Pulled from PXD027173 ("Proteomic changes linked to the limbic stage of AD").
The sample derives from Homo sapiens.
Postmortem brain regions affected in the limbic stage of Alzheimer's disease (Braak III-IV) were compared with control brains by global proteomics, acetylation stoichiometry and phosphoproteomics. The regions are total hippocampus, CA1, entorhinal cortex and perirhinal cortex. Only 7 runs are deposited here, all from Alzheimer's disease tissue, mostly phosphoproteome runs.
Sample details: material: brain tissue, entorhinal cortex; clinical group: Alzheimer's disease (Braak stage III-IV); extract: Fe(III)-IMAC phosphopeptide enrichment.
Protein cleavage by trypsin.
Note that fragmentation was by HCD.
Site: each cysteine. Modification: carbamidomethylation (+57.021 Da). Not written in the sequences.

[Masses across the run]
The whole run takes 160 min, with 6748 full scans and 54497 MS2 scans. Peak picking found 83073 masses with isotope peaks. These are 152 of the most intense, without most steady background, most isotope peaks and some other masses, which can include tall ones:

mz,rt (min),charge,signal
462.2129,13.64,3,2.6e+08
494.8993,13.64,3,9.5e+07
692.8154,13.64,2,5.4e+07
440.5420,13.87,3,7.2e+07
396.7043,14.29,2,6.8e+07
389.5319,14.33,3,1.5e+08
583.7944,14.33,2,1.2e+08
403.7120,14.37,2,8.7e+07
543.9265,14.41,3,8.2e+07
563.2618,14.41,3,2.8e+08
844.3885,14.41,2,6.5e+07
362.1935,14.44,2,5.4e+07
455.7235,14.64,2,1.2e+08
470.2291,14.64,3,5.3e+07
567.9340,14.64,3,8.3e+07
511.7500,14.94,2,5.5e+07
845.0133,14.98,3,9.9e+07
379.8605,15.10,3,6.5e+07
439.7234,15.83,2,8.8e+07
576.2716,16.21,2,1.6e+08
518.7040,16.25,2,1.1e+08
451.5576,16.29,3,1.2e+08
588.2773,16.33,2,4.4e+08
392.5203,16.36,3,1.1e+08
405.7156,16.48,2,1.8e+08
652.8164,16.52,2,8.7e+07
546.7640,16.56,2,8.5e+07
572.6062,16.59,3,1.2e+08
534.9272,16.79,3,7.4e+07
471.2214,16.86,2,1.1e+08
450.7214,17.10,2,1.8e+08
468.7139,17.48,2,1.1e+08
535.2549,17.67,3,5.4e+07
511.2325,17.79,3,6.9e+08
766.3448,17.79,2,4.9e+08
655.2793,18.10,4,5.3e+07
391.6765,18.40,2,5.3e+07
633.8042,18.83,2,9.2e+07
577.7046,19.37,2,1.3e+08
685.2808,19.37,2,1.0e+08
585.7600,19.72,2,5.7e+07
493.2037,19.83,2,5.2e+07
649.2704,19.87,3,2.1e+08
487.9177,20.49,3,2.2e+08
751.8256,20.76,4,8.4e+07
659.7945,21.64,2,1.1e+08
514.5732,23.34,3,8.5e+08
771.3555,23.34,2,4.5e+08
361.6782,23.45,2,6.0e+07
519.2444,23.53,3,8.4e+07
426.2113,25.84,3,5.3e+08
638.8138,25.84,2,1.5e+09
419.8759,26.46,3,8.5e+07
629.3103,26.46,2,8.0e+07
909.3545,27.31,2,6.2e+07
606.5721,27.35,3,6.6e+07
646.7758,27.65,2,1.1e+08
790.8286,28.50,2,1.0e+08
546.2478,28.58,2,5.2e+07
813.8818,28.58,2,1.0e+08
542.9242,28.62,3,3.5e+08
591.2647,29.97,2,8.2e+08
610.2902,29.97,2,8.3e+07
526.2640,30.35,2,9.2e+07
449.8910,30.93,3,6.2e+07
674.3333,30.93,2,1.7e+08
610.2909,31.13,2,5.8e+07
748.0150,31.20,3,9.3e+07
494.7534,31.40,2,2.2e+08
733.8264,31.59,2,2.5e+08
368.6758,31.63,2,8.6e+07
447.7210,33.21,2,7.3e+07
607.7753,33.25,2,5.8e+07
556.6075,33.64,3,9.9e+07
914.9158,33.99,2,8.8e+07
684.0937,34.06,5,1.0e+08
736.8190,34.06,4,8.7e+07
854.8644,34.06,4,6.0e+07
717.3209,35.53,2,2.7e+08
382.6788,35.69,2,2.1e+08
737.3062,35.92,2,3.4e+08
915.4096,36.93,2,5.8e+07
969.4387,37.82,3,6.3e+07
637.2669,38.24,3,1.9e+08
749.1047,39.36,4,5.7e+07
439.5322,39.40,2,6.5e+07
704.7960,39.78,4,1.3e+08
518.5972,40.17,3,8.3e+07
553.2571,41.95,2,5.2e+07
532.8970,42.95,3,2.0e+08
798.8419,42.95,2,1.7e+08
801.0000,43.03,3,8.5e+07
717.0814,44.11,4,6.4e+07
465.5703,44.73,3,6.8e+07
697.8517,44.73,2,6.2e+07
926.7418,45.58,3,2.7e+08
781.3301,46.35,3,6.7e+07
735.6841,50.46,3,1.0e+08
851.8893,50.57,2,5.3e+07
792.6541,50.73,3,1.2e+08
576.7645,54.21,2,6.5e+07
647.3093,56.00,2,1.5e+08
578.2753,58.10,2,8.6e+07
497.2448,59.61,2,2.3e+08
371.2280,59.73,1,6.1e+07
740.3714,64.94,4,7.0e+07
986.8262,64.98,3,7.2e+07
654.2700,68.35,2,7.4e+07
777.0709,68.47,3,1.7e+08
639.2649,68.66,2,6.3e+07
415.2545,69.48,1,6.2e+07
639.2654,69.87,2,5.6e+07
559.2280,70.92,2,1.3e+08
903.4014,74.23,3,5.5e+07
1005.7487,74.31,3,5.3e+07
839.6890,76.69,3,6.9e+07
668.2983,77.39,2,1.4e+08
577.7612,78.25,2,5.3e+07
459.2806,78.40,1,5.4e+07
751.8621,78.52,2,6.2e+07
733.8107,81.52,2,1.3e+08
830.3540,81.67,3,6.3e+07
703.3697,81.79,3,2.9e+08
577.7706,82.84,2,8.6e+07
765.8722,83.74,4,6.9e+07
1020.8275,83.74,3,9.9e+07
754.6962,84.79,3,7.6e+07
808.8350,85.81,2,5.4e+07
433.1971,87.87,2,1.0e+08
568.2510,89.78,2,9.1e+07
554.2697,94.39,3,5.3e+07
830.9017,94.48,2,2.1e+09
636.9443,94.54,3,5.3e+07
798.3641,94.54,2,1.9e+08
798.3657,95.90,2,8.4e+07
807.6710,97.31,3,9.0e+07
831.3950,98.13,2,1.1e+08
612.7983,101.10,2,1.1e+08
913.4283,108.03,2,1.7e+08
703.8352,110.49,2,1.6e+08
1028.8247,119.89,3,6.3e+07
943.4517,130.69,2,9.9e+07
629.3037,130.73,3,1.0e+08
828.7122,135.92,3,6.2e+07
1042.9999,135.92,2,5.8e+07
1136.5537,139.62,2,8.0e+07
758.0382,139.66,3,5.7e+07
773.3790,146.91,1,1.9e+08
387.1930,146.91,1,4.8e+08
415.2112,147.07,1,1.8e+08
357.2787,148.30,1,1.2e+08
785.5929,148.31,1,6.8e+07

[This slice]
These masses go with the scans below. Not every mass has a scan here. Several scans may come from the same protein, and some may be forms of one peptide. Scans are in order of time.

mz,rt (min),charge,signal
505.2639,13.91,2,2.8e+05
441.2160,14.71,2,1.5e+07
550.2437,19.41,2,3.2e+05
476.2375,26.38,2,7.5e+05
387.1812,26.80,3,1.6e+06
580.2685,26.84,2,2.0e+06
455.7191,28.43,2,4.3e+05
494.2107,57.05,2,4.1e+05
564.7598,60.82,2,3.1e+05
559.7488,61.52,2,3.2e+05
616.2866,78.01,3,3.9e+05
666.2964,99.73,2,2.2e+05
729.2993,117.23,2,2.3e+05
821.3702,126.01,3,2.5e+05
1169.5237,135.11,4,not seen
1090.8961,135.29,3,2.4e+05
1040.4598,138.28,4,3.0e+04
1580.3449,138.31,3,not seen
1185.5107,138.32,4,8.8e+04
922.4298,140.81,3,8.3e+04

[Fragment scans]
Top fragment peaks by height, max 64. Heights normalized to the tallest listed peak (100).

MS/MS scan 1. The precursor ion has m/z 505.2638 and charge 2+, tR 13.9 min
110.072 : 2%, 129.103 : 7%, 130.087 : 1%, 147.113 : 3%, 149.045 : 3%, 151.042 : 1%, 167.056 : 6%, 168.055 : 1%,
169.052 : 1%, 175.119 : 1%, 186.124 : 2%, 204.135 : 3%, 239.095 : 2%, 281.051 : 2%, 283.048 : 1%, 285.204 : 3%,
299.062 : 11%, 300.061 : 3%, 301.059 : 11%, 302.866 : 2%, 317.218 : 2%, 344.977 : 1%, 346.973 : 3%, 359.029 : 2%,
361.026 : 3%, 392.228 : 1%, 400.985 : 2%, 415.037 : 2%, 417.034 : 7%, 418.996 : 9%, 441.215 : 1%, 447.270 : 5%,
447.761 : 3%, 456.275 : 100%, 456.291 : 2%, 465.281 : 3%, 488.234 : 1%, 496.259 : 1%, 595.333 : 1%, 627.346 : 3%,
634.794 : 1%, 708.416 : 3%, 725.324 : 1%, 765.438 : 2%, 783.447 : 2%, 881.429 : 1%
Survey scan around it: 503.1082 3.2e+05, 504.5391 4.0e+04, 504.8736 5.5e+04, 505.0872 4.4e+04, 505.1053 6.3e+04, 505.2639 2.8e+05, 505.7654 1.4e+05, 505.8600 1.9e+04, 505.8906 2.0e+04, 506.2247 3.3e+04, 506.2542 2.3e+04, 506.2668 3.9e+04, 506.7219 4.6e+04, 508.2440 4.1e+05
Hits:
- KRPSGS(+79.97)LGK (prob. 0.60)
- KRPS(+79.97)GSLGK (prob. 0.25)
These differ only in where the modification sits.
Protein: G-protein coupled receptor family C group 5 member B (GPRC5B, Q9NZH0)
Fragment assignments under the best match: {"147.113": "y1", "204.135": "y2", "317.218": "y3", "725.324": "y7", "881.429": "y8", "441.215": "y8++", "285.204": "b2", "129.103": "y1-H2O", "130.087": "y1-NH3", "186.124": "y2-H2O", "627.346": "y7-H3PO4", "783.447": "y8-H3PO4", "392.228": "y8-H3PO4++", "595.333": "b6-H3PO4", "708.416": "b7-H3PO4", "765.438": "b8-H3PO4", "456.275": "prec-H3PO4++", "496.259": "prec-H2O++"}

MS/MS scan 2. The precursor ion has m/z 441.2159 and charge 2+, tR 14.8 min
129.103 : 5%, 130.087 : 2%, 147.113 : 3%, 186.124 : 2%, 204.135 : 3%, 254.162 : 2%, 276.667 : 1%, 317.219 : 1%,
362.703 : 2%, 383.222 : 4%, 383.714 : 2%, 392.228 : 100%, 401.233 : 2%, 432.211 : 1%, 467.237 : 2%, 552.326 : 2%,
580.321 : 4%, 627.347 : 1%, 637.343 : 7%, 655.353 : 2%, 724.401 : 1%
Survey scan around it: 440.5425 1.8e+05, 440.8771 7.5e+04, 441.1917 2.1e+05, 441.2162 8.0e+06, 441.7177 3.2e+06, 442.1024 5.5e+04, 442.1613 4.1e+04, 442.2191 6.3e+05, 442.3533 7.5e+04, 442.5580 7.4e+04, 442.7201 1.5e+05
Hits:
- RPS(+79.97)GSLGK (prob. 0.50)
- RPSGS(+79.97)LGK (prob. 0.45)
These differ only in where the modification sits.
Protein: G-protein coupled receptor family C group 5 member B (GPRC5B, Q9NZH0)
Fragment assignments under the best match: {"147.113": "y1", "204.135": "y2", "317.219": "y3", "254.162": "b2", "129.103": "y1-H2O", "130.087": "y1-NH3", "186.124": "y2-H2O", "627.347": "y7-H3PO4", "467.237": "b5-H3PO4", "580.321": "b6-H3PO4", "637.343": "b7-H3PO4", "392.228": "prec-H3PO4++", "432.211": "prec-H2O++"}

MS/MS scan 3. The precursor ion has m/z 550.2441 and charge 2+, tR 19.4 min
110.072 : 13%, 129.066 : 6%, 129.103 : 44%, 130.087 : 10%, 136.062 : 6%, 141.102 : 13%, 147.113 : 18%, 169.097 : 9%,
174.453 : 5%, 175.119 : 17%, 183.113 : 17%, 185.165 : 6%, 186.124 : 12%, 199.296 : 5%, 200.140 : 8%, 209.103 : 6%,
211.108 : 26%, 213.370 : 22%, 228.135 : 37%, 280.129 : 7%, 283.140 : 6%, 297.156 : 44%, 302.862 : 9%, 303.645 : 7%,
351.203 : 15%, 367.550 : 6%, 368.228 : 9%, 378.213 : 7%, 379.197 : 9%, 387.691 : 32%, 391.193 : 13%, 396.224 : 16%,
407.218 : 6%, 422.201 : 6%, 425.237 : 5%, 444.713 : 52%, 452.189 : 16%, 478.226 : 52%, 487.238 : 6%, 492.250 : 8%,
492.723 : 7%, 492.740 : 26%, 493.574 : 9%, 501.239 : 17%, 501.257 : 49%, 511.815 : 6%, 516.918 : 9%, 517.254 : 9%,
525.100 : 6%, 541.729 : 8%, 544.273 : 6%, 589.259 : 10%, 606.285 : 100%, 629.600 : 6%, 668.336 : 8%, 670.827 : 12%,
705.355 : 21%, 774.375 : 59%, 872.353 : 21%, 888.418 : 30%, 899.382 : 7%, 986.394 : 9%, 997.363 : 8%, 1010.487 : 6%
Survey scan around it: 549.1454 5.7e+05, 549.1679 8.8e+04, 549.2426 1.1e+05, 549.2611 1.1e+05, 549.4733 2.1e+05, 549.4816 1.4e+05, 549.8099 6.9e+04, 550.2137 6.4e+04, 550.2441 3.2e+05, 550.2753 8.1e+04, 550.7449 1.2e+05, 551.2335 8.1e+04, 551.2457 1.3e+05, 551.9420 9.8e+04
Hits:
- LNS(+79.97)VQSSER (prob. 0.99)
Protein: Fatty acid synthase (FASN, P49327)
Fragment assignments: {"175.119": "y1", "391.193": "y3", "478.226": "y4", "606.285": "y5", "303.645": "y5++", "705.355": "y6", "872.353": "y7", "986.394": "y8", "228.135": "b2", "589.259": "y5-NH3", "774.375": "y7-H3PO4", "387.691": "y7-H3PO4++", "888.418": "y8-H3PO4", "444.713": "y8-H3PO4++", "211.108": "b2-NH3", "297.156": "b3-H3PO4", "396.224": "b4-H3PO4", "200.140": "a2", "501.257": "prec-H3PO4++", "541.729": "prec-NH3++"}

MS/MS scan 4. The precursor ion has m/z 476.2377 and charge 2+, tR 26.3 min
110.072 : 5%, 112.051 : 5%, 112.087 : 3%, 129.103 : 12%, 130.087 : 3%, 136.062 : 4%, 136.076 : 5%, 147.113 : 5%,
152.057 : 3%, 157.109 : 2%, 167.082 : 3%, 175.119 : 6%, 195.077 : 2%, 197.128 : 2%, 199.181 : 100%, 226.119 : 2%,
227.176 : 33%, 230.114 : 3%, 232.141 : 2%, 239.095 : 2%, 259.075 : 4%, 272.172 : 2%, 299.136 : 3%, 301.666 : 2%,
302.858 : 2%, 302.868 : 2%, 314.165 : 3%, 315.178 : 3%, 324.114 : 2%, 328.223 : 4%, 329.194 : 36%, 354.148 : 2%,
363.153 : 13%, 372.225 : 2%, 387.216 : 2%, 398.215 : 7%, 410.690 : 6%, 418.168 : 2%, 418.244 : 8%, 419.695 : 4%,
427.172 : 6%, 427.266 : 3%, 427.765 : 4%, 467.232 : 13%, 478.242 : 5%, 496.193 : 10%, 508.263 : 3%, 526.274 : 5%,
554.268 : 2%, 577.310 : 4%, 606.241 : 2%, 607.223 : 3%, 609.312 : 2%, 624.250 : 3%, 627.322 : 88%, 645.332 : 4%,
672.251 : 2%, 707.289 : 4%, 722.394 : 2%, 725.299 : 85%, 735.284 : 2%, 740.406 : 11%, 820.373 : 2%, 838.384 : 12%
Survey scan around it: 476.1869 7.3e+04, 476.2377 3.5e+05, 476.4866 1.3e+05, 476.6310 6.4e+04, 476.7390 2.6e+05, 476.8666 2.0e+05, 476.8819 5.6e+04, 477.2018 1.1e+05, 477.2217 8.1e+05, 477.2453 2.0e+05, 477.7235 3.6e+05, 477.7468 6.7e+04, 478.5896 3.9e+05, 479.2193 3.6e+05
Hits:
- LLNPSAT(+79.97)R (prob. 0.35)
- LLNPS(+79.97)ATR (prob. 0.05)
These differ only in where the modification sits.
Protein: Ribosome biogenesis protein NOP53 (NOP53, Q9NZM5), if the peptide is right
Fragment assignments under the best match: {"175.119": "y1", "427.172": "y3", "725.299": "y6", "363.153": "y6++", "838.384": "y7", "419.695": "y7++", "227.176": "b2", "157.109": "y1-H2O", "329.194": "y3-H3PO4", "496.193": "y4-H2O", "627.322": "y6-H3PO4", "707.289": "y6-H2O", "314.165": "y6-H3PO4++", "354.148": "y6-H2O++", "740.406": "y7-H3PO4", "820.373": "y7-H2O", "410.690": "y7-H2O++", "199.181": "a2", "467.232": "prec-H2O++", "299.136": "internal NPS", "112.087": "imm(R-NH3)"}

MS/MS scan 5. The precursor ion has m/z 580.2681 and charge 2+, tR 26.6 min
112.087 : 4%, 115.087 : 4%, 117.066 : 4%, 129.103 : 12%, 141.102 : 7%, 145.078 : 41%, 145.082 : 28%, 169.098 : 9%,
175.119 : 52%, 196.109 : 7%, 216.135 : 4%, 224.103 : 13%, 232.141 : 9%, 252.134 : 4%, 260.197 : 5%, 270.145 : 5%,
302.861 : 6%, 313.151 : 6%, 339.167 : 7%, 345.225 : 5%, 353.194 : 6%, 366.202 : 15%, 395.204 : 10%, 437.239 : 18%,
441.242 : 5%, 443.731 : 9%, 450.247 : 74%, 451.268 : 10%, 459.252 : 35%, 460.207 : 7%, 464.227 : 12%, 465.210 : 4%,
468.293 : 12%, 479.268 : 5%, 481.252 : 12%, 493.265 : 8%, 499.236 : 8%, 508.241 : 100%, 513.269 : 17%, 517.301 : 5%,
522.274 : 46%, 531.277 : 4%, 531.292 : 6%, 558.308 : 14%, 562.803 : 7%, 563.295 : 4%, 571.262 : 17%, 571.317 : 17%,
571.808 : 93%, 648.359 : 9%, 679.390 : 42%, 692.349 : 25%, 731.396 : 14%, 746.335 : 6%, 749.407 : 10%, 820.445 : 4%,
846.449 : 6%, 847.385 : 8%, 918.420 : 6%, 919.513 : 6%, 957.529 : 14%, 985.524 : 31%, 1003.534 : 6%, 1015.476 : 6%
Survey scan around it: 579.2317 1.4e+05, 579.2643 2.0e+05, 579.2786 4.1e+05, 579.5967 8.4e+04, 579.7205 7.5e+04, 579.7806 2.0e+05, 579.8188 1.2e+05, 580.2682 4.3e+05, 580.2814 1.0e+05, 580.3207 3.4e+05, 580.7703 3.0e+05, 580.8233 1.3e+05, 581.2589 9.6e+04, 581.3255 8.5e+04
Hits:
- GSPATS(+79.97)PHLGR (prob. 0.99)
Protein: Ras and Rab interactor 1 (RIN1, Q13671)
Fragment assignments: {"175.119": "y1", "232.141": "y2", "345.225": "y3", "746.335": "y6", "847.385": "y7", "918.420": "y8", "1015.476": "y9", "508.241": "y9++", "313.151": "b4", "648.359": "y6-H3PO4", "749.407": "y7-H3PO4", "820.445": "y8-H3PO4", "459.252": "y9-H3PO4++", "499.236": "y9-H2O++", "224.103": "b3-H2O", "117.066": "a2", "531.277": "prec-H3PO4++", "571.262": "prec-H2O++", "252.134": "internal PAT-H2O", "270.145": "internal PAT", "112.087": "imm(R-NH3)"}

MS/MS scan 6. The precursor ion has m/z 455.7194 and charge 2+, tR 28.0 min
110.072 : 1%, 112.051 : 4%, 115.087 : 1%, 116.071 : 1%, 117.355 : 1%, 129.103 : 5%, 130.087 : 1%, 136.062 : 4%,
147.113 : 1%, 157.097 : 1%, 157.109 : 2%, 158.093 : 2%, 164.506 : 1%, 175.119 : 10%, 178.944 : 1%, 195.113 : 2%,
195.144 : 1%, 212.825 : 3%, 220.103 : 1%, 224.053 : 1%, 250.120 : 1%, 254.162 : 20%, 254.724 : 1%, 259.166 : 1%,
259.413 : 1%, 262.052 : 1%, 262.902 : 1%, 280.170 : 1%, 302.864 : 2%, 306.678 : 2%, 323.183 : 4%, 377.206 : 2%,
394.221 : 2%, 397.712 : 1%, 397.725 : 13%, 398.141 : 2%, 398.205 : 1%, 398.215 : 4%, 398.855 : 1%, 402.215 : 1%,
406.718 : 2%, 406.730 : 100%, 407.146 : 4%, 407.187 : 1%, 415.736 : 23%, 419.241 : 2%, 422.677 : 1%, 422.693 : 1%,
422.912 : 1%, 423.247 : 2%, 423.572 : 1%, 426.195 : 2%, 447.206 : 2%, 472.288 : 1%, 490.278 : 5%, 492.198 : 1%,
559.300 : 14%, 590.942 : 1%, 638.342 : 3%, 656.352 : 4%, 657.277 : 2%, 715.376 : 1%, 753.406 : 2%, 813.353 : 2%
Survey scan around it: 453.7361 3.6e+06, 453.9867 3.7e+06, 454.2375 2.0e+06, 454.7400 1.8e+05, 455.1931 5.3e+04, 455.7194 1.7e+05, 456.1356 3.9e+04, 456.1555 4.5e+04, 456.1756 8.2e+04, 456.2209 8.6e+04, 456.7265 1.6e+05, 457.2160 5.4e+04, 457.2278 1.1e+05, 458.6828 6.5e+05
Hits:
- RPS(+79.97)APFR (prob. 0.99)
Protein: G-protein coupled receptor family C group 5 member B (GPRC5B, Q9NZH0)
Fragment assignments: {"175.119": "y1", "419.241": "y3", "490.278": "y4", "657.277": "y5", "254.162": "b2", "492.198": "b4", "157.109": "y1-H2O", "158.093": "y1-NH3", "402.215": "y3-NH3", "559.300": "y5-H3PO4", "656.352": "y6-H3PO4", "323.183": "b3-H3PO4", "394.221": "b4-H3PO4", "638.342": "b6-H3PO4", "406.730": "prec-H3PO4++", "447.206": "prec-NH3++"}

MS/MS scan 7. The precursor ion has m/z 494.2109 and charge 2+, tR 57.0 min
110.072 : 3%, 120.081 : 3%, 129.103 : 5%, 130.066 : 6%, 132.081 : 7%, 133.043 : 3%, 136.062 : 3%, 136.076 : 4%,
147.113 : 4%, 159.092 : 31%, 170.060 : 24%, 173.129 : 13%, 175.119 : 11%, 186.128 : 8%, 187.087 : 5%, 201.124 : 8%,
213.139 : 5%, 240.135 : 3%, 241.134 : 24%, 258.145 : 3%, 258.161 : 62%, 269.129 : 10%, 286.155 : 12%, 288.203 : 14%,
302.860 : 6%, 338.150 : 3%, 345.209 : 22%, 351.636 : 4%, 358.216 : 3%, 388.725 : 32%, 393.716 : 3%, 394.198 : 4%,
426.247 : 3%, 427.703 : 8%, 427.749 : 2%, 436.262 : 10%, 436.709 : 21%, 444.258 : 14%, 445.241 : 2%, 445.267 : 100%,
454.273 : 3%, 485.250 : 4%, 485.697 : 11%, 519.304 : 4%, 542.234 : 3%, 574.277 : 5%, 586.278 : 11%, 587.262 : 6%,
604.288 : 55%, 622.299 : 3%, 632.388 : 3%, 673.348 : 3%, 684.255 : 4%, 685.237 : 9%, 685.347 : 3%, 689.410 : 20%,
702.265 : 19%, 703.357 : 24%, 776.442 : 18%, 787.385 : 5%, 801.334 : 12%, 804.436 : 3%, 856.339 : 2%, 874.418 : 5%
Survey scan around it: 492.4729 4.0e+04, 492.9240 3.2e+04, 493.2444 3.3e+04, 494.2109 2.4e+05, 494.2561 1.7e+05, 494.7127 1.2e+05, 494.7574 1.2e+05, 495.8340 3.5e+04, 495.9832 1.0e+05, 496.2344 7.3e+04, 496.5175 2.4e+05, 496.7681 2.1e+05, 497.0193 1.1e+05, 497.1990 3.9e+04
Hits:
- WVCSS(+79.97)LR (prob. 0.60)
- WVCS(+79.97)SLR (prob. 0.40)
These differ only in where the modification sits.
Protein: Fatty acid synthase (FASN, P49327)
Fragment assignments under the best match: {"175.119": "y1", "288.203": "y2", "542.234": "y4", "702.265": "y5", "351.636": "y5++", "801.334": "y6", "286.155": "b2", "444.258": "y4-H3PO4", "604.288": "y5-H3PO4", "684.255": "y5-H2O", "685.237": "y5-NH3", "703.357": "y6-H3PO4", "258.161": "a2", "485.697": "prec-NH3++", "133.043": "imm(C(cam))", "159.092": "imm(W)"}

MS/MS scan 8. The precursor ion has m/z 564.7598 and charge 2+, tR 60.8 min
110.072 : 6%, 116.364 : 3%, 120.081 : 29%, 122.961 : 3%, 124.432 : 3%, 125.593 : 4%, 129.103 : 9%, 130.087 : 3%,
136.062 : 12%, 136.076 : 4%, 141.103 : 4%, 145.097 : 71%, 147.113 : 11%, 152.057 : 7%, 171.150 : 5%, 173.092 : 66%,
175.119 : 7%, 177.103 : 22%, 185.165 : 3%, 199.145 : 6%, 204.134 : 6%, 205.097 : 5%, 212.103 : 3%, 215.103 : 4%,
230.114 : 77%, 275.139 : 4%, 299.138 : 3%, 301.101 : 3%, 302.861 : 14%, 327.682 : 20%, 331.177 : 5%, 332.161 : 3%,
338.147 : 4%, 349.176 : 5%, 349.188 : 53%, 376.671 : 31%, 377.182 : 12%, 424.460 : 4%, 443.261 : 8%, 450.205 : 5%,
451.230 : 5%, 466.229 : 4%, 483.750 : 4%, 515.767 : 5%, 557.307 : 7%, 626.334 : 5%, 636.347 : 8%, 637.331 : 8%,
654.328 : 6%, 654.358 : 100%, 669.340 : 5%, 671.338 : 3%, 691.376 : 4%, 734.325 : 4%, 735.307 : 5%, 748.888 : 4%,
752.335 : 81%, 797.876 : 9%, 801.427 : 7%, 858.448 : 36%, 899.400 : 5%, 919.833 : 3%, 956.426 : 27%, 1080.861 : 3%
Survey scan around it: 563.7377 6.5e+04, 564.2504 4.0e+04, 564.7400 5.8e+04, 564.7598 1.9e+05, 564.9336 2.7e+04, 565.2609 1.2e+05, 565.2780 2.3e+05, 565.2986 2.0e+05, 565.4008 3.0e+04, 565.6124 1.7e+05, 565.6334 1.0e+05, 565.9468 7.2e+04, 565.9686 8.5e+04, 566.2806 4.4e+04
Hits:
- TAGFPNGS(+79.97)LGK (prob. 0.99)
Protein: G-protein coupled receptor family C group 5 member B (GPRC5B, Q9NZH0)
Fragment assignments: {"147.113": "y1", "204.134": "y2", "752.335": "y7", "376.671": "y7++", "899.400": "y8", "450.205": "y8++", "956.426": "y9", "173.092": "b2", "230.114": "b3", "377.182": "b4", "129.103": "y1-H2O", "130.087": "y1-NH3", "443.261": "y5-H3PO4", "557.307": "y6-H3PO4", "654.358": "y7-H3PO4", "734.325": "y7-H2O", "735.307": "y7-NH3", "327.682": "y7-H3PO4++", "801.427": "y8-H3PO4", "858.448": "y9-H3PO4", "212.103": "b3-H2O", "145.097": "a2", "349.188": "a4", "515.767": "prec-H3PO4++", "177.103": "internal GF-CO", "205.097": "internal GF", "120.081": "imm(F)"}

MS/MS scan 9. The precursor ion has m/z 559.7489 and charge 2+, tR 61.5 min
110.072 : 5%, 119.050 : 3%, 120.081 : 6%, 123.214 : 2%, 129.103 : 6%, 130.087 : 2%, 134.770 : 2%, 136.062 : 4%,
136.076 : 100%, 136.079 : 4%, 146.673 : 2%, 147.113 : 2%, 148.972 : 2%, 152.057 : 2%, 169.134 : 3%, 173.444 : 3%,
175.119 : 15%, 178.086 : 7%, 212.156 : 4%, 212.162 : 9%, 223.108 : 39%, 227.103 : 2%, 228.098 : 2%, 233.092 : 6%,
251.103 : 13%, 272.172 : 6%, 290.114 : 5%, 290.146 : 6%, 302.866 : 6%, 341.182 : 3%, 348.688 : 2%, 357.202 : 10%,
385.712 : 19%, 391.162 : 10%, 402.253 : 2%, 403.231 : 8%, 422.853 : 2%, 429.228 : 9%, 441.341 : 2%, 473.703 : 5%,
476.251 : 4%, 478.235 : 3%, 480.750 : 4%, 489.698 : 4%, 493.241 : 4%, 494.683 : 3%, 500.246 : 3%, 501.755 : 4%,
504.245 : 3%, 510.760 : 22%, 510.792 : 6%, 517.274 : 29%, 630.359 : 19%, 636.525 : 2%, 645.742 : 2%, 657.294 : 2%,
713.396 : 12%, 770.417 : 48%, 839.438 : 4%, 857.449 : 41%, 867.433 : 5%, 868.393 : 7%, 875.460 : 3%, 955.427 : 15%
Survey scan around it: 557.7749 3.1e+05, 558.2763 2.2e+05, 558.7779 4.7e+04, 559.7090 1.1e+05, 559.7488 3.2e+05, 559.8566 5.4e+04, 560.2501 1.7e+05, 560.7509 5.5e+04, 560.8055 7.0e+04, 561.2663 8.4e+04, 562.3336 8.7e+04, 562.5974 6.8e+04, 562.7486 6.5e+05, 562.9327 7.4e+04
Hits:
- YSGT(+79.97)LNLDR (prob. 0.99)
Protein: Fatty acid synthase (FASN, P49327)
Fragment assignments: {"175.119": "y1", "290.146": "y2", "403.231": "y3", "517.274": "y4", "630.359": "y5", "868.393": "y7", "955.427": "y8", "251.103": "b2", "500.246": "y4-NH3", "713.396": "y6-H3PO4", "357.202": "y6-H3PO4++", "770.417": "y7-H3PO4", "385.712": "y7-H3PO4++", "857.449": "y8-H3PO4", "429.228": "y8-H3PO4++", "233.092": "b2-H2O", "290.114": "b3-H2O", "391.162": "b4-H3PO4", "504.245": "b5-H3PO4", "223.108": "a2", "510.760": "prec-H3PO4++", "136.076": "imm(Y)"}

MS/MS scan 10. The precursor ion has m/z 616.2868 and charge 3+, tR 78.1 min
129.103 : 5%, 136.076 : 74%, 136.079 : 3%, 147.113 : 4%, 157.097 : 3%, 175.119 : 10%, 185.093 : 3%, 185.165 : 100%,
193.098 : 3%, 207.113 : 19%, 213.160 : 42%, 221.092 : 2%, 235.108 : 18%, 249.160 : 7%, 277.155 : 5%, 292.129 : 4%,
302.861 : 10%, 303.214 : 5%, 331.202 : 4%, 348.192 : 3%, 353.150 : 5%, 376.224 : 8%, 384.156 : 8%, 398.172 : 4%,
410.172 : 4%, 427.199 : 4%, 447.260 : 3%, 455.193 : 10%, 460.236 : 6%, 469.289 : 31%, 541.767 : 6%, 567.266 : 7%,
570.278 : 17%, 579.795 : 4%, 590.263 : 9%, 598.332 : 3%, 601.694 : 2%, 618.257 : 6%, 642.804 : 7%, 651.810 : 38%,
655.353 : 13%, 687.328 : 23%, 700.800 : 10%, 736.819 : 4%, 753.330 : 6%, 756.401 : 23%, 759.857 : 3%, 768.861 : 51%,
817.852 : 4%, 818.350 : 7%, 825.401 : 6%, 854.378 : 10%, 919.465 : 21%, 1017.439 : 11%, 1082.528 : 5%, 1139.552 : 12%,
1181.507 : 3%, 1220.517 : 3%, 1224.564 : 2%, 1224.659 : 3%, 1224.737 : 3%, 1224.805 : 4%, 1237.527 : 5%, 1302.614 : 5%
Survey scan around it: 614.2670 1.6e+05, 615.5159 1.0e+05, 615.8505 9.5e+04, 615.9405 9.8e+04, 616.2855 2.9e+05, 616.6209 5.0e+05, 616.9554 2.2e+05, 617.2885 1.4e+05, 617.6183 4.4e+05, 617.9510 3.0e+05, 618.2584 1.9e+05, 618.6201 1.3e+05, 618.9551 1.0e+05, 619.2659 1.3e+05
Hits:
- VLYAYGYYTGEPS(+79.97)KR (prob. 0.99)
Protein: Glutathione S-transferase 3, mitochondrial (MGST3, O14880)
Fragment assignments: {"175.119": "y1", "303.214": "y2", "567.266": "y4", "753.330": "y6", "854.378": "y7", "1017.439": "y8", "1237.527": "y10", "700.800": "y11++", "817.852": "y13++", "213.160": "b2", "376.224": "b3", "447.260": "b4", "469.289": "y4-H3PO4", "598.332": "y5-H3PO4", "655.353": "y6-H3PO4", "756.401": "y7-H3PO4", "919.465": "y8-H3PO4", "460.236": "y8-H3PO4++", "1082.528": "y9-H3PO4", "541.767": "y9-H3PO4++", "1139.552": "y10-H3PO4", "570.278": "y10-H3PO4++", "1302.614": "y11-H3PO4", "651.810": "y11-H3PO4++", "687.328": "y12-H3PO4++", "768.861": "y13-H3PO4++", "825.401": "y14-H3PO4++", "185.165": "a2", "193.098": "internal YG-CO", "207.113": "internal YA-CO", "221.092": "internal YG", "235.108": "internal YA", "249.160": "internal LY-CO", "277.155": "internal LY", "292.129": "internal AYG", "348.192": "internal LYA", "384.156": "internal YGY", "398.172": "internal YAY", "455.193": "internal YAYG", "136.076": "imm(Y)", "818.350": "y13++ M+1"}

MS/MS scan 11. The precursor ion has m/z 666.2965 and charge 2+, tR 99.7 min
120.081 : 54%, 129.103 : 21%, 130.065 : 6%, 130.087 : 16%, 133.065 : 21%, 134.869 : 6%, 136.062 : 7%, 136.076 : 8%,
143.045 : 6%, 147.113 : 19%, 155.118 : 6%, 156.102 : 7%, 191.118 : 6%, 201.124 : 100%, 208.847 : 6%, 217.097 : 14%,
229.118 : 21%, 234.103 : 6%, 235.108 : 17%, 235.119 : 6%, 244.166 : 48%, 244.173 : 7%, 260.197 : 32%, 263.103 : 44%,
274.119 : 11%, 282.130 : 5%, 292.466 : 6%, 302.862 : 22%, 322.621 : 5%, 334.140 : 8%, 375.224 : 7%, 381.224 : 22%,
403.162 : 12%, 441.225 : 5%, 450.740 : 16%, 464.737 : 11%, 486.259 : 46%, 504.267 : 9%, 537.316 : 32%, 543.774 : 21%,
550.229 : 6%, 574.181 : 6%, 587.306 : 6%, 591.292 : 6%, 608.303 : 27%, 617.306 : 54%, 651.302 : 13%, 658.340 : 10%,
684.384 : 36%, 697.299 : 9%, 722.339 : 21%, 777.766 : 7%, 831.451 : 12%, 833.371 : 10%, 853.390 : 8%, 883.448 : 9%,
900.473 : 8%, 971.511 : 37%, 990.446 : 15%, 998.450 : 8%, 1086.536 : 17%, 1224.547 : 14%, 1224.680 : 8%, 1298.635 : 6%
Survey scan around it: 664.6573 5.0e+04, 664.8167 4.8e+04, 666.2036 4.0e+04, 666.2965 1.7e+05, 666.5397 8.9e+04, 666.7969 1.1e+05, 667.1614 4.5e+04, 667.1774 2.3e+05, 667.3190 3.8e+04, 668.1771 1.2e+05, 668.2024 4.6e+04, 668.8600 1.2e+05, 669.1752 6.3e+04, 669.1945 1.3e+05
Hits:
- FDAS(+79.97)FFGVHPK (prob. 0.99)
Protein: Fatty acid synthase (FASN, P49327)
Fragment assignments: {"147.113": "y1", "244.166": "y2", "381.224": "y3", "537.316": "y5", "684.384": "y6", "831.451": "y7", "998.450": "y8", "263.103": "b2", "334.140": "b3", "129.103": "y1-H2O", "130.087": "y1-NH3", "900.473": "y8-H3PO4", "450.740": "y8-H3PO4++", "971.511": "y9-H3PO4", "486.259": "y9-H3PO4++", "1086.536": "y10-H3PO4", "543.774": "y10-H3PO4++", "403.162": "b4-H3PO4", "550.229": "b5-H3PO4", "697.299": "b6-H3PO4", "853.390": "b8-H3PO4", "990.446": "b9-H3PO4", "235.108": "a2", "617.306": "prec-H3PO4++", "235.119": "internal HP", "441.225": "internal FGVH", "120.081": "imm(F)"}

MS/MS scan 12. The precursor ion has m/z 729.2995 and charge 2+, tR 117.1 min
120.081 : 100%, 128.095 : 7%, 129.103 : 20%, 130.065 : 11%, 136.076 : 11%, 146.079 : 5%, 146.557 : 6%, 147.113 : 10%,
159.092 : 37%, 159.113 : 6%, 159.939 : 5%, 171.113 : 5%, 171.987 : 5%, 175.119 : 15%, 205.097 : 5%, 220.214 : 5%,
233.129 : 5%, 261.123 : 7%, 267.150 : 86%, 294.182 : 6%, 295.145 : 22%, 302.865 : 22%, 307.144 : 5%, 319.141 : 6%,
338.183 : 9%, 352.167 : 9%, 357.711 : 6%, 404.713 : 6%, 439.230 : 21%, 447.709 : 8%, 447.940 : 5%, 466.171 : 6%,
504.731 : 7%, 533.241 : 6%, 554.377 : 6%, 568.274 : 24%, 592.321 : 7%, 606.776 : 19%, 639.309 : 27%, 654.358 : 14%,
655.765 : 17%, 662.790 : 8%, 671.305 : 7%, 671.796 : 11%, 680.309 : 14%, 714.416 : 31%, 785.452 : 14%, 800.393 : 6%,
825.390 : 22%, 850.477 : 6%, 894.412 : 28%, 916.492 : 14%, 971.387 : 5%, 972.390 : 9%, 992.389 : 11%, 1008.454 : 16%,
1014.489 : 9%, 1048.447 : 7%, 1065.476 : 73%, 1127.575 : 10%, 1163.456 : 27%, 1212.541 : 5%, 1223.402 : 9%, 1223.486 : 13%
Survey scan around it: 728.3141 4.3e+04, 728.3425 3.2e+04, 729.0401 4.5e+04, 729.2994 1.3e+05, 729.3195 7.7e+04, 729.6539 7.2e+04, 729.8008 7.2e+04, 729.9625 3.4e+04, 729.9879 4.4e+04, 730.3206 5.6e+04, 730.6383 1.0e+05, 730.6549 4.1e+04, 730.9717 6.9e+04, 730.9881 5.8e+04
Hits:
- FFGNS(+79.97)WAETYR (prob. 0.99)
Protein: Aflatoxin B1 aldehyde reductase member 2 (AKR7A2, O43488)
Fragment assignments: {"175.119": "y1", "338.183": "y2", "439.230": "y3", "568.274": "y4", "639.309": "y5", "825.390": "y6", "992.389": "y7", "1163.456": "y9", "655.765": "y10++", "295.145": "b2", "352.167": "b3", "894.412": "y7-H3PO4", "447.709": "y7-H3PO4++", "1008.454": "y8-H3PO4", "504.731": "y8-H3PO4++", "1065.476": "y9-H3PO4", "533.241": "y9-H3PO4++", "1212.541": "y10-H3PO4", "606.776": "y10-H3PO4++", "267.150": "a2", "680.309": "prec-H3PO4++", "205.097": "internal FG", "319.141": "internal FGN", "120.081": "imm(F)", "136.076": "imm(Y)", "159.092": "imm(W)"}

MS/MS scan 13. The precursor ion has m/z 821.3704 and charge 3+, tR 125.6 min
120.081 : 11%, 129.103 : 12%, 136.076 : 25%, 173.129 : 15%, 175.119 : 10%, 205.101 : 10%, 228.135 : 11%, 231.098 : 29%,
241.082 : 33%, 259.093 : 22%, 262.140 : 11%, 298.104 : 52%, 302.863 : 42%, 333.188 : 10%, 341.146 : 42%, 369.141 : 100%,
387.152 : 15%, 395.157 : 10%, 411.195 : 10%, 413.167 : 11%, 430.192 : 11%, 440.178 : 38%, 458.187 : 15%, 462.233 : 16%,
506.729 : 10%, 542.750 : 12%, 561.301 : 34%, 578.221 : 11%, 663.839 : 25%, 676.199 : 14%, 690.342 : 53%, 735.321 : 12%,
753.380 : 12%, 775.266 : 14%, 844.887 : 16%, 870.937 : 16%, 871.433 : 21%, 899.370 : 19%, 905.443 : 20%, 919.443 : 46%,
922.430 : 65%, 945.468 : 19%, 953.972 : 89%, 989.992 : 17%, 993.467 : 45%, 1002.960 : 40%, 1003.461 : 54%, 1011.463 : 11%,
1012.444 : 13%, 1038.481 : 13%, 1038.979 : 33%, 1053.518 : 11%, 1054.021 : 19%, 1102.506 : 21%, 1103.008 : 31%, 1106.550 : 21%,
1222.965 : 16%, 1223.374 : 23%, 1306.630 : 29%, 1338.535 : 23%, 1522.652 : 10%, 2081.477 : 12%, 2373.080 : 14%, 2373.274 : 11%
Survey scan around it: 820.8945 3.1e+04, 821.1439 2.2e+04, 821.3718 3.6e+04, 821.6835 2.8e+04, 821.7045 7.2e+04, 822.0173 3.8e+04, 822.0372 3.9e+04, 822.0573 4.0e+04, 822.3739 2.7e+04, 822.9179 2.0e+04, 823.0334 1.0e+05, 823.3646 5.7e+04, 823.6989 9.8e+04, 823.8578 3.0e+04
Hits:
- EEGAAPS(+79.97)PTHVAELATMEVESAR (prob. 0.98)
Protein: Sorting nexin-15 (SNX15, Q9NRS6)
Fragment assignments: {"175.119": "y1", "333.188": "y3", "462.233": "y4", "561.301": "y5", "690.342": "y6", "411.195": "y7++", "922.430": "y8", "993.467": "y9", "1106.550": "y10", "1306.630": "y12", "870.937": "y16++", "1002.960": "y18++", "1038.481": "y19++", "1102.506": "y21++", "259.093": "b2", "387.152": "b4", "458.187": "b5", "735.321": "b14++", "905.443": "y17-H3PO4++", "953.972": "y18-H3PO4++", "1053.518": "y21-H3PO4++", "241.082": "b2-H2O", "298.104": "b3-H2O", "369.141": "b4-H2O", "440.178": "b5-H2O", "1338.535": "b13-H2O", "1522.652": "b15-H2O", "231.098": "a2", "430.192": "a5", "871.433": "y16++ M+1", "1003.461": "y18++ M+1", "1054.021": "y21-H3PO4++ M+1", "1103.008": "y21++ M+1"}

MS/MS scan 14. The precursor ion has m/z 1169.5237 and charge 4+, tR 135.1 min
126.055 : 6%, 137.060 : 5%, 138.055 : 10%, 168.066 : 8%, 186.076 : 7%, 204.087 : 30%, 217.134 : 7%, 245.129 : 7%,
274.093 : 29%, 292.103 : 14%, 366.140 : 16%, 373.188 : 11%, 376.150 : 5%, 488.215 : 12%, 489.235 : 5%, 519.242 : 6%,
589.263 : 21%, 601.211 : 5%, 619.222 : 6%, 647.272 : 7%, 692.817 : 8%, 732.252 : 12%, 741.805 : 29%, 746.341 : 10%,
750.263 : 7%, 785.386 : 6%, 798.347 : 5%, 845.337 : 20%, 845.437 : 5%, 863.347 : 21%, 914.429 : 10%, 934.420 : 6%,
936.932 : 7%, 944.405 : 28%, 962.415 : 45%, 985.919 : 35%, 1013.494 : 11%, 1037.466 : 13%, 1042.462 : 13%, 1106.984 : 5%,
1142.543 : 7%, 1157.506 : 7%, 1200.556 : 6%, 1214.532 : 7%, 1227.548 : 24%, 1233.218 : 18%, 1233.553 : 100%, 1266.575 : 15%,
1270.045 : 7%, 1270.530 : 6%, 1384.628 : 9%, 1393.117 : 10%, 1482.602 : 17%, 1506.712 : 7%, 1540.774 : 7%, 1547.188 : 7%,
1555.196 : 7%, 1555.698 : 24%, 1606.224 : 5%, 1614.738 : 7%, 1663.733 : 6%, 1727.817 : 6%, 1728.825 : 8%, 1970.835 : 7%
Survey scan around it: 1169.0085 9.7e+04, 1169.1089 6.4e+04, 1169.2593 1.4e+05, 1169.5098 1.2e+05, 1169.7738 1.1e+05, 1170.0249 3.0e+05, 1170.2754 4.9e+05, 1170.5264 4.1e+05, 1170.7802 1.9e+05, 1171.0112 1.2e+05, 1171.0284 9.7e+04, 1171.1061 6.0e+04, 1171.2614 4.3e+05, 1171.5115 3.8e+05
Hits:
- SESGEEMLVP(+15.99)FQDTPVEVEQNTELPDYLPEDES(+79.97)PTKEQDK (prob. 0.75)
- SESGEEMLVPFQDTP(+15.99)VEVEQNTELPDYLPEDES(+79.97)PTKEQDK (prob. 0.15)
These differ only in where the modification sits.
Protein: Armadillo repeat-containing protein 1 (ARMC1, Q9NVT9)
Fragment assignments under the best match: {"519.242": "y4", "845.437": "y7", "1482.602": "y12", "741.805": "y12++", "798.347": "y13++", "1970.835": "y16", "985.919": "y16++", "1042.462": "y17++", "1106.984": "y18++", "1157.506": "y19++", "1214.532": "y20++", "1555.196": "y26++", "619.222": "b6", "750.263": "b7", "863.347": "b8", "962.415": "b9", "1663.733": "b15", "1384.628": "y12-H3PO4", "692.817": "y12-H3PO4++", "936.932": "y16-H3PO4++", "1270.045": "y21-NH3++", "601.211": "b6-H2O", "732.252": "b7-H2O", "845.337": "b8-H2O", "944.405": "b9-H2O", "934.420": "a9", "376.150": "internal PDY", "489.235": "internal LPDY", "1555.698": "y26++ M+1"}

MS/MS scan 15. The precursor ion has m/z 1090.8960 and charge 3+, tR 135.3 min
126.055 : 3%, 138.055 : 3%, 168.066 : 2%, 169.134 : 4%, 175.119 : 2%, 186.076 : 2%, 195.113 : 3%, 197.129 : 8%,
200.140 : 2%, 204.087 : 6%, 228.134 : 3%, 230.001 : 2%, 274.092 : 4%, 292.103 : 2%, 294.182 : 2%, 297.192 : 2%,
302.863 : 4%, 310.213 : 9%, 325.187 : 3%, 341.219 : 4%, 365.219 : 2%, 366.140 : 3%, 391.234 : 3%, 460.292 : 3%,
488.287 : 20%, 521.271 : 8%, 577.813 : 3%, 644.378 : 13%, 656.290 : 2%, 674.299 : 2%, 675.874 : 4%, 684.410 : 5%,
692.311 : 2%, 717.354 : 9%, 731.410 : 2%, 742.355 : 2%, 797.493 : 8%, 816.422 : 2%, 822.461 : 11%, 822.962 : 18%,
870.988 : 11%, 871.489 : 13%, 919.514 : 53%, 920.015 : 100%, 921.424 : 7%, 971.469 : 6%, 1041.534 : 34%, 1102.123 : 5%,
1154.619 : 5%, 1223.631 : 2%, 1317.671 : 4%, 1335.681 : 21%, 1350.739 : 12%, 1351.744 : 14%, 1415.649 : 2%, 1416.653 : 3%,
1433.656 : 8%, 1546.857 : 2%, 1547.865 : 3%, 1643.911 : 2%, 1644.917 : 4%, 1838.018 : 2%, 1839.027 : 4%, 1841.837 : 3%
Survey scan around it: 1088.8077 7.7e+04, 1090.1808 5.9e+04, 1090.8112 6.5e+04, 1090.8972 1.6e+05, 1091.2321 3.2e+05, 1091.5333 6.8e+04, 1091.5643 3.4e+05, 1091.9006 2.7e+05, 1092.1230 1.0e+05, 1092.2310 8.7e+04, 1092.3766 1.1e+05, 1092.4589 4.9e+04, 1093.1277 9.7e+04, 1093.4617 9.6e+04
Hits:
- VSTETSSPLS(+79.97)PPAVPPPPVPVLPGAVPSQTER (prob. 0.85)
Protein: Ras and Rab interactor 1 (RIN1, Q13671)
Fragment assignments: {"175.119": "y1", "717.354": "y6", "816.422": "y7", "1041.534": "y10", "521.271": "y10++", "1154.619": "y11", "577.813": "y11++", "1350.739": "y13", "675.874": "y13++", "1546.857": "y15", "1643.911": "y16", "822.461": "y16++", "870.988": "y17++", "1838.018": "y18", "919.514": "y18++", "692.311": "b7", "1433.656": "b14", "674.299": "b7-H2O", "971.469": "b10-H3PO4", "1335.681": "b14-H3PO4", "1415.649": "b14-H2O", "228.134": "internal GAV", "294.182": "internal VPP", "310.213": "internal PVL", "325.187": "internal PGAV", "365.219": "internal PPAV", "391.234": "internal VPPP", "488.287": "internal PPPPV", "822.962": "y16++ M+1", "871.489": "y17++ M+1", "920.015": "y18++ M+1", "1351.744": "y13 M+1", "1416.653": "b14-H2O M+1", "1547.865": "y15 M+1", "1644.917": "y16 M+1", "1839.027": "y18 M+1"}

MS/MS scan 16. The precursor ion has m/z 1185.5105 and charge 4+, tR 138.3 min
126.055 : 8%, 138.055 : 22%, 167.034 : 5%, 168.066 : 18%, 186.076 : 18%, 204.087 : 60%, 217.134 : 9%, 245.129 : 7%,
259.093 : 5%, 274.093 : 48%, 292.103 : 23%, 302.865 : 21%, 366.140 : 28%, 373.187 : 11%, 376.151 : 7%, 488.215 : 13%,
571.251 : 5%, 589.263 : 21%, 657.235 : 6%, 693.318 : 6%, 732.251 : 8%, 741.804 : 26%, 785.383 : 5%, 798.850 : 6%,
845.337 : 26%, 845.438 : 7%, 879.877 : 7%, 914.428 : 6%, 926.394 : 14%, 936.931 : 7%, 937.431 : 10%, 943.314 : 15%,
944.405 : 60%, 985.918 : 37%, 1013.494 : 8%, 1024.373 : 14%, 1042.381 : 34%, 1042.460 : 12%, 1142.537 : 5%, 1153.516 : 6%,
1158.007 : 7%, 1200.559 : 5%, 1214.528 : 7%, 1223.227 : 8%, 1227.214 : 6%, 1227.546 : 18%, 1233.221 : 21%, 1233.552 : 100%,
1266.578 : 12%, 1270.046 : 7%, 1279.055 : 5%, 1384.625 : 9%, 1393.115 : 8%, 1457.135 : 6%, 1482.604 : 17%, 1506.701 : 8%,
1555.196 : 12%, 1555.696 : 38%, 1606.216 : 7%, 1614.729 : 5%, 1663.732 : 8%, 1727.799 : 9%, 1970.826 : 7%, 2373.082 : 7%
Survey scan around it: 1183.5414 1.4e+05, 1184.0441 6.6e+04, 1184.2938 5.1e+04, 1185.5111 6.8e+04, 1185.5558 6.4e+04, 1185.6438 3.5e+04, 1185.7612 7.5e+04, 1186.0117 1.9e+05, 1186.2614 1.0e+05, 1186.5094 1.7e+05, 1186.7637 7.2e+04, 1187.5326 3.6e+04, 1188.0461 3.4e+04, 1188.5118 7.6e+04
Hits:
- S(+79.97)ESGEEMLVPFQDTPVEVEQNTELPDYLPEDES(+79.97)PTKEQDK (prob. 0.65)
- SES(+79.97)GEEMLVPFQDTPVEVEQNTELPDYLPEDES(+79.97)PTKEQDK (prob. 0.20)
These differ only in where the modification sits.
Protein: Armadillo repeat-containing protein 1 (ARMC1, Q9NVT9)
Fragment assignments under the best match: {"845.438": "y7", "1482.604": "y12", "741.804": "y12++", "879.877": "y14++", "1970.826": "y16", "985.918": "y16++", "1042.460": "y17++", "1214.528": "y20++", "1457.135": "y24++", "1555.196": "y26++", "1233.221": "y31+++", "943.314": "b8", "1042.381": "b9", "1384.625": "y12-H3PO4", "936.931": "y16-H3PO4++", "1270.046": "y21-NH3++", "732.251": "b7-H3PO4", "845.337": "b8-H3PO4", "944.405": "b9-H3PO4", "1024.373": "b9-H2O", "373.187": "internal PFQ", "376.151": "internal PDY", "488.215": "internal PFQD", "589.263": "internal PFQDT", "937.431": "y16-H3PO4++ M+1", "1555.696": "y26++ M+1"}

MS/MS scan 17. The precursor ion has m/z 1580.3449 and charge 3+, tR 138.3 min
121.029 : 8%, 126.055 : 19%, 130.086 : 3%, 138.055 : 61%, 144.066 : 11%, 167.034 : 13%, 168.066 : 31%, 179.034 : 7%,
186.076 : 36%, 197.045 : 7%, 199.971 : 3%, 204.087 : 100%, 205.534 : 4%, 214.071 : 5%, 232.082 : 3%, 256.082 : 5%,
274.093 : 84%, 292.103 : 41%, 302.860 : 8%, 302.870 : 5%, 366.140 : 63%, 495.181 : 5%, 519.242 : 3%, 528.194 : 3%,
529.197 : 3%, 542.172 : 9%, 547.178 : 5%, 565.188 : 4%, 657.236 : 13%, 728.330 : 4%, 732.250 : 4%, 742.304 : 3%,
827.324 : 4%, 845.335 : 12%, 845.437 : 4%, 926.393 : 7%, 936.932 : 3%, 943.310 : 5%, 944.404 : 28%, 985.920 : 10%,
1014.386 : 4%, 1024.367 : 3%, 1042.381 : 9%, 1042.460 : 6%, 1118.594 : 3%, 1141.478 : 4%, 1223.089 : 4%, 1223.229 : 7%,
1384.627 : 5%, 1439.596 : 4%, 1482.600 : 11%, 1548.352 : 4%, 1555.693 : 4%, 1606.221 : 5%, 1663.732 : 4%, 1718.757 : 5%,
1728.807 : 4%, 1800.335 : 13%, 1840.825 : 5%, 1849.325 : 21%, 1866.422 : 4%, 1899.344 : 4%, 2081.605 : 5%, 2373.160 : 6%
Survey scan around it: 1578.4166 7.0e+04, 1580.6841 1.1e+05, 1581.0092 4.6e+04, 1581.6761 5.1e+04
Hits:
- S(+79.97)ESGEEMLVPFQDTPVEVEQNTELPDYLPEDES(+79.97)PTKEQDK (prob. 0.65)
- SES(+79.97)GEEMLVPFQDTPVEVEQNTELPDYLPEDES(+79.97)PTKEQDK (prob. 0.25)
These differ only in where the modification sits.
Protein: Armadillo repeat-containing protein 1 (ARMC1, Q9NVT9)
Fragment assignments under the best match: {"519.242": "y4", "845.437": "y7", "1141.478": "y9", "1482.600": "y12", "985.920": "y16++", "1042.460": "y17++", "1849.325": "y31++", "943.310": "b8", "1042.381": "b9", "130.086": "y1-NH3", "1384.627": "y12-H3PO4", "936.932": "y16-H3PO4++", "1718.757": "y29-NH3++", "1800.335": "y31-H3PO4++", "732.250": "b7-H3PO4", "845.335": "b8-H3PO4", "944.404": "b9-H3PO4", "1024.367": "b9-H2O", "1014.386": "a9"}

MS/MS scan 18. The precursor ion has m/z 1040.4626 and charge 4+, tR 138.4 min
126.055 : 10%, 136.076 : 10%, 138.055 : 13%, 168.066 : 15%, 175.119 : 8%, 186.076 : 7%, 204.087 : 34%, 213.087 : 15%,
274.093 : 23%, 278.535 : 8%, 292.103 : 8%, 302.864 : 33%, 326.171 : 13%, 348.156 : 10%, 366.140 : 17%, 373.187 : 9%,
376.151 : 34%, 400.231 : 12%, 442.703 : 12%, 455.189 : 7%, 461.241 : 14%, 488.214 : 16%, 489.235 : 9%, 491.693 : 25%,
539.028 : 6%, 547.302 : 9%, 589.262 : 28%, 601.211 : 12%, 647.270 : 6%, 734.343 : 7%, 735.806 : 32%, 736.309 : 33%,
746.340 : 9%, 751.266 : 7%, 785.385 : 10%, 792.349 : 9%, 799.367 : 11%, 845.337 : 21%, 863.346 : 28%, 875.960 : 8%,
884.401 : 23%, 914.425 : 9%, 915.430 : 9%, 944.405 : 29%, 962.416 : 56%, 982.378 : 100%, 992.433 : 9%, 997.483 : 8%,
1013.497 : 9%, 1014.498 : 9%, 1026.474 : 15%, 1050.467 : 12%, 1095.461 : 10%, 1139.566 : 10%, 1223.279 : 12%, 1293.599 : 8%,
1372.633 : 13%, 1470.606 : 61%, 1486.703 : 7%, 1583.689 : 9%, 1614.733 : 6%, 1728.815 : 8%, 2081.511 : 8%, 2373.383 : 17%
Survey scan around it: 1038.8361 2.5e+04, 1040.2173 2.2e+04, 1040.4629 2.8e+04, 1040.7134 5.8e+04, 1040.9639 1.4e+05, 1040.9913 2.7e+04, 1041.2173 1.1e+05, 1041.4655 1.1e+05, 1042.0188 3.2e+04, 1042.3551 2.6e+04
Hits:
- SESGEEMLVPFQDTPVEVEQNTELPDYLPEDES(+79.97)PTK (prob. 0.50)
- SESGEEMLVPFQDTPVEVEQNTELPDYLPEDESPT(+79.97)K (prob. 0.10)
These differ only in where the modification sits.
Protein: Armadillo repeat-containing protein 1 (ARMC1, Q9NVT9), if the peptide is right
Fragment assignments under the best match: {"982.378": "y8", "491.693": "y8++", "1095.461": "y9", "1470.606": "y12", "735.806": "y12++", "1583.689": "y13", "792.349": "y13++", "863.346": "b8", "962.416": "b9", "884.401": "y8-H3PO4", "442.703": "y8-H3PO4++", "997.483": "y9-H3PO4", "1372.633": "y12-H3PO4", "915.430": "y16-H3PO4++", "601.211": "b6-H2O", "845.337": "b8-H2O", "944.405": "b9-H2O", "213.087": "internal PD", "326.171": "internal PVE", "373.187": "internal PFQ", "376.151": "internal PDY", "488.214": "internal PFQD", "489.235": "internal LPDY", "589.262": "internal PFQDT", "136.076": "imm(Y)", "736.309": "y12++ M+1"}

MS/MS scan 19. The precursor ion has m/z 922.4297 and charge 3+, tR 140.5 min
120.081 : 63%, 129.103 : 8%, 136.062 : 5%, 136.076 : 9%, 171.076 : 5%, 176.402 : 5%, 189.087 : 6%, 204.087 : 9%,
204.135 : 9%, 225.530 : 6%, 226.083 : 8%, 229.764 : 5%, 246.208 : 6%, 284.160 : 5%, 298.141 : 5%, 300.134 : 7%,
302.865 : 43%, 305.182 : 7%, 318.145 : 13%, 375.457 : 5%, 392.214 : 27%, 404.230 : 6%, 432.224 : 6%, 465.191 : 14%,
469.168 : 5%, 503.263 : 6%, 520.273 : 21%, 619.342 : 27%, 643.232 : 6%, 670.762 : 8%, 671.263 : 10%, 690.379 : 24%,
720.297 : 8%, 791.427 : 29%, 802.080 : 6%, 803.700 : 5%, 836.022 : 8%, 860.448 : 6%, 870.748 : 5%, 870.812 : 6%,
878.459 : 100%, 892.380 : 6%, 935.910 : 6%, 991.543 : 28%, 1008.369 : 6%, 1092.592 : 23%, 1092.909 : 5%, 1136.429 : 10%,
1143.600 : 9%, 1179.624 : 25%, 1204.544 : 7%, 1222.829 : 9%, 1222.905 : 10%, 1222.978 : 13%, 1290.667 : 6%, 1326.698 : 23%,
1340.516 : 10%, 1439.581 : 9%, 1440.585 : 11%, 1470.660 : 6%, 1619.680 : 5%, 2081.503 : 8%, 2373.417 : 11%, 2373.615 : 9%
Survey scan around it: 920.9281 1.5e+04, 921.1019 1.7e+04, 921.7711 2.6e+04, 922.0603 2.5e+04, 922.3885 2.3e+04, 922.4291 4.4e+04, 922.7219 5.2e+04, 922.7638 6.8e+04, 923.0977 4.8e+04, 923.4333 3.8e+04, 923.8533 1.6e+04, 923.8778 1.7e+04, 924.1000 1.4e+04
Hits:
- ENENSS(+79.97)PVAGAFGVFSTISTAVQSTGK (prob. 0.65)
- ENENS(+79.97)SPVAGAFGVFSTISTAVQSTGK (prob. 0.30)
These differ only in where the modification sits.
Protein: Protein FAM114A2 (FAM114A2, Q9NRY5)
Fragment assignments under the best match: {"204.135": "y2", "305.182": "y3", "392.214": "y4", "520.273": "y5", "619.342": "y6", "690.379": "y7", "791.427": "y8", "878.459": "y9", "991.543": "y10", "1092.592": "y11", "1179.624": "y12", "1326.698": "y13", "1008.369": "b9", "1136.429": "b11", "1340.516": "b13", "1439.581": "b14", "129.103": "y1-H2O", "860.448": "y9-H2O", "226.083": "b2-H2O", "469.168": "b4-H2O", "643.232": "b6-H3PO4", "171.076": "internal ST-H2O", "189.087": "internal ST", "120.081": "imm(F)", "1440.585": "b14 M+1"}

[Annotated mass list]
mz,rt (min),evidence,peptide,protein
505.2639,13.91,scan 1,KRPSGS(+79.97)LGK (site uncertain),GPRC5B
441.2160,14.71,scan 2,RPS(+79.97)GSLGK (site uncertain),GPRC5B
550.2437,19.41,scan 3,LNS(+79.97)VQSSER,FASN
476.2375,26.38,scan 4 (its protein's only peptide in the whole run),LLNPSAT(+79.97)R (only a guess),"NOP53, if the peptide is right (rests on one peptide)"
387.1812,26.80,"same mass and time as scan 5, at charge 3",GSPATS(+79.97)PHLGR,RIN1
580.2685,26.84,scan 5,GSPATS(+79.97)PHLGR,RIN1
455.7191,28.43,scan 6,RPS(+79.97)APFR,GPRC5B
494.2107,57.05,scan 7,WVCSS(+79.97)LR (site uncertain),FASN
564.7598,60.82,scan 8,TAGFPNGS(+79.97)LGK,GPRC5B
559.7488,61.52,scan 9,YSGT(+79.97)LNLDR,FASN
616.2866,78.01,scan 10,VLYAYGYYTGEPS(+79.97)KR,MGST3
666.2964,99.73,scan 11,FDAS(+79.97)FFGVHPK,FASN
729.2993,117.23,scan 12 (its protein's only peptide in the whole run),FFGNS(+79.97)WAETYR,AKR7A2 (rests on one peptide)
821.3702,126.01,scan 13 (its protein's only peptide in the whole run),EEGAAPS(+79.97)PTHVAELATMEVESAR,SNX15 (rests on one peptide)
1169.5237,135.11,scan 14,SESGEEMLVP(+15.99)FQDTPVEVEQNTELPDYLPEDES(+79.97)PTKEQDK (site uncertain),ARMC1
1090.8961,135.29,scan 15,VSTETSSPLS(+79.97)PPAVPPPPVPVLPGAVPSQTER,RIN1
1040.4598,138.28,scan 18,SESGEEMLVPFQDTPVEVEQNTELPDYLPEDES(+79.97)PTK (uncertain),"ARMC1, if the peptide is right"
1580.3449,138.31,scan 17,S(+79.97)ESGEEMLVPFQDTPVEVEQNTELPDYLPEDES(+79.97)PTKEQDK (site uncertain),ARMC1
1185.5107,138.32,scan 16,S(+79.97)ESGEEMLVPFQDTPVEVEQNTELPDYLPEDES(+79.97)PTKEQDK (site uncertain),ARMC1
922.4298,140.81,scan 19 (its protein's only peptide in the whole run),ENENSS(+79.97)PVAGAFGVFSTISTAVQSTGK (site uncertain),FAM114A2 (rests on one peptide)

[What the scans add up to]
- Scans 1, 2, 6 and 8: 4 peptides of G-protein coupled receptor family C group 5 member B (GPRC5B, Q9NZH0). These scans cover residues 347-372 of its 403 residues.
- Scans 3, 7, 9 and 11: 4 peptides of Fatty acid synthase (FASN, P49327). These scans cover residues 60-70, 1546-1552, 1996-2004 and 2234-2242 of its 2511 residues.
- Scans 5 and 15: 2 peptides of Ras and Rab interactor 1 (RIN1, Q13671). These scans cover residues 249-280 and 332-342 of its 783 residues.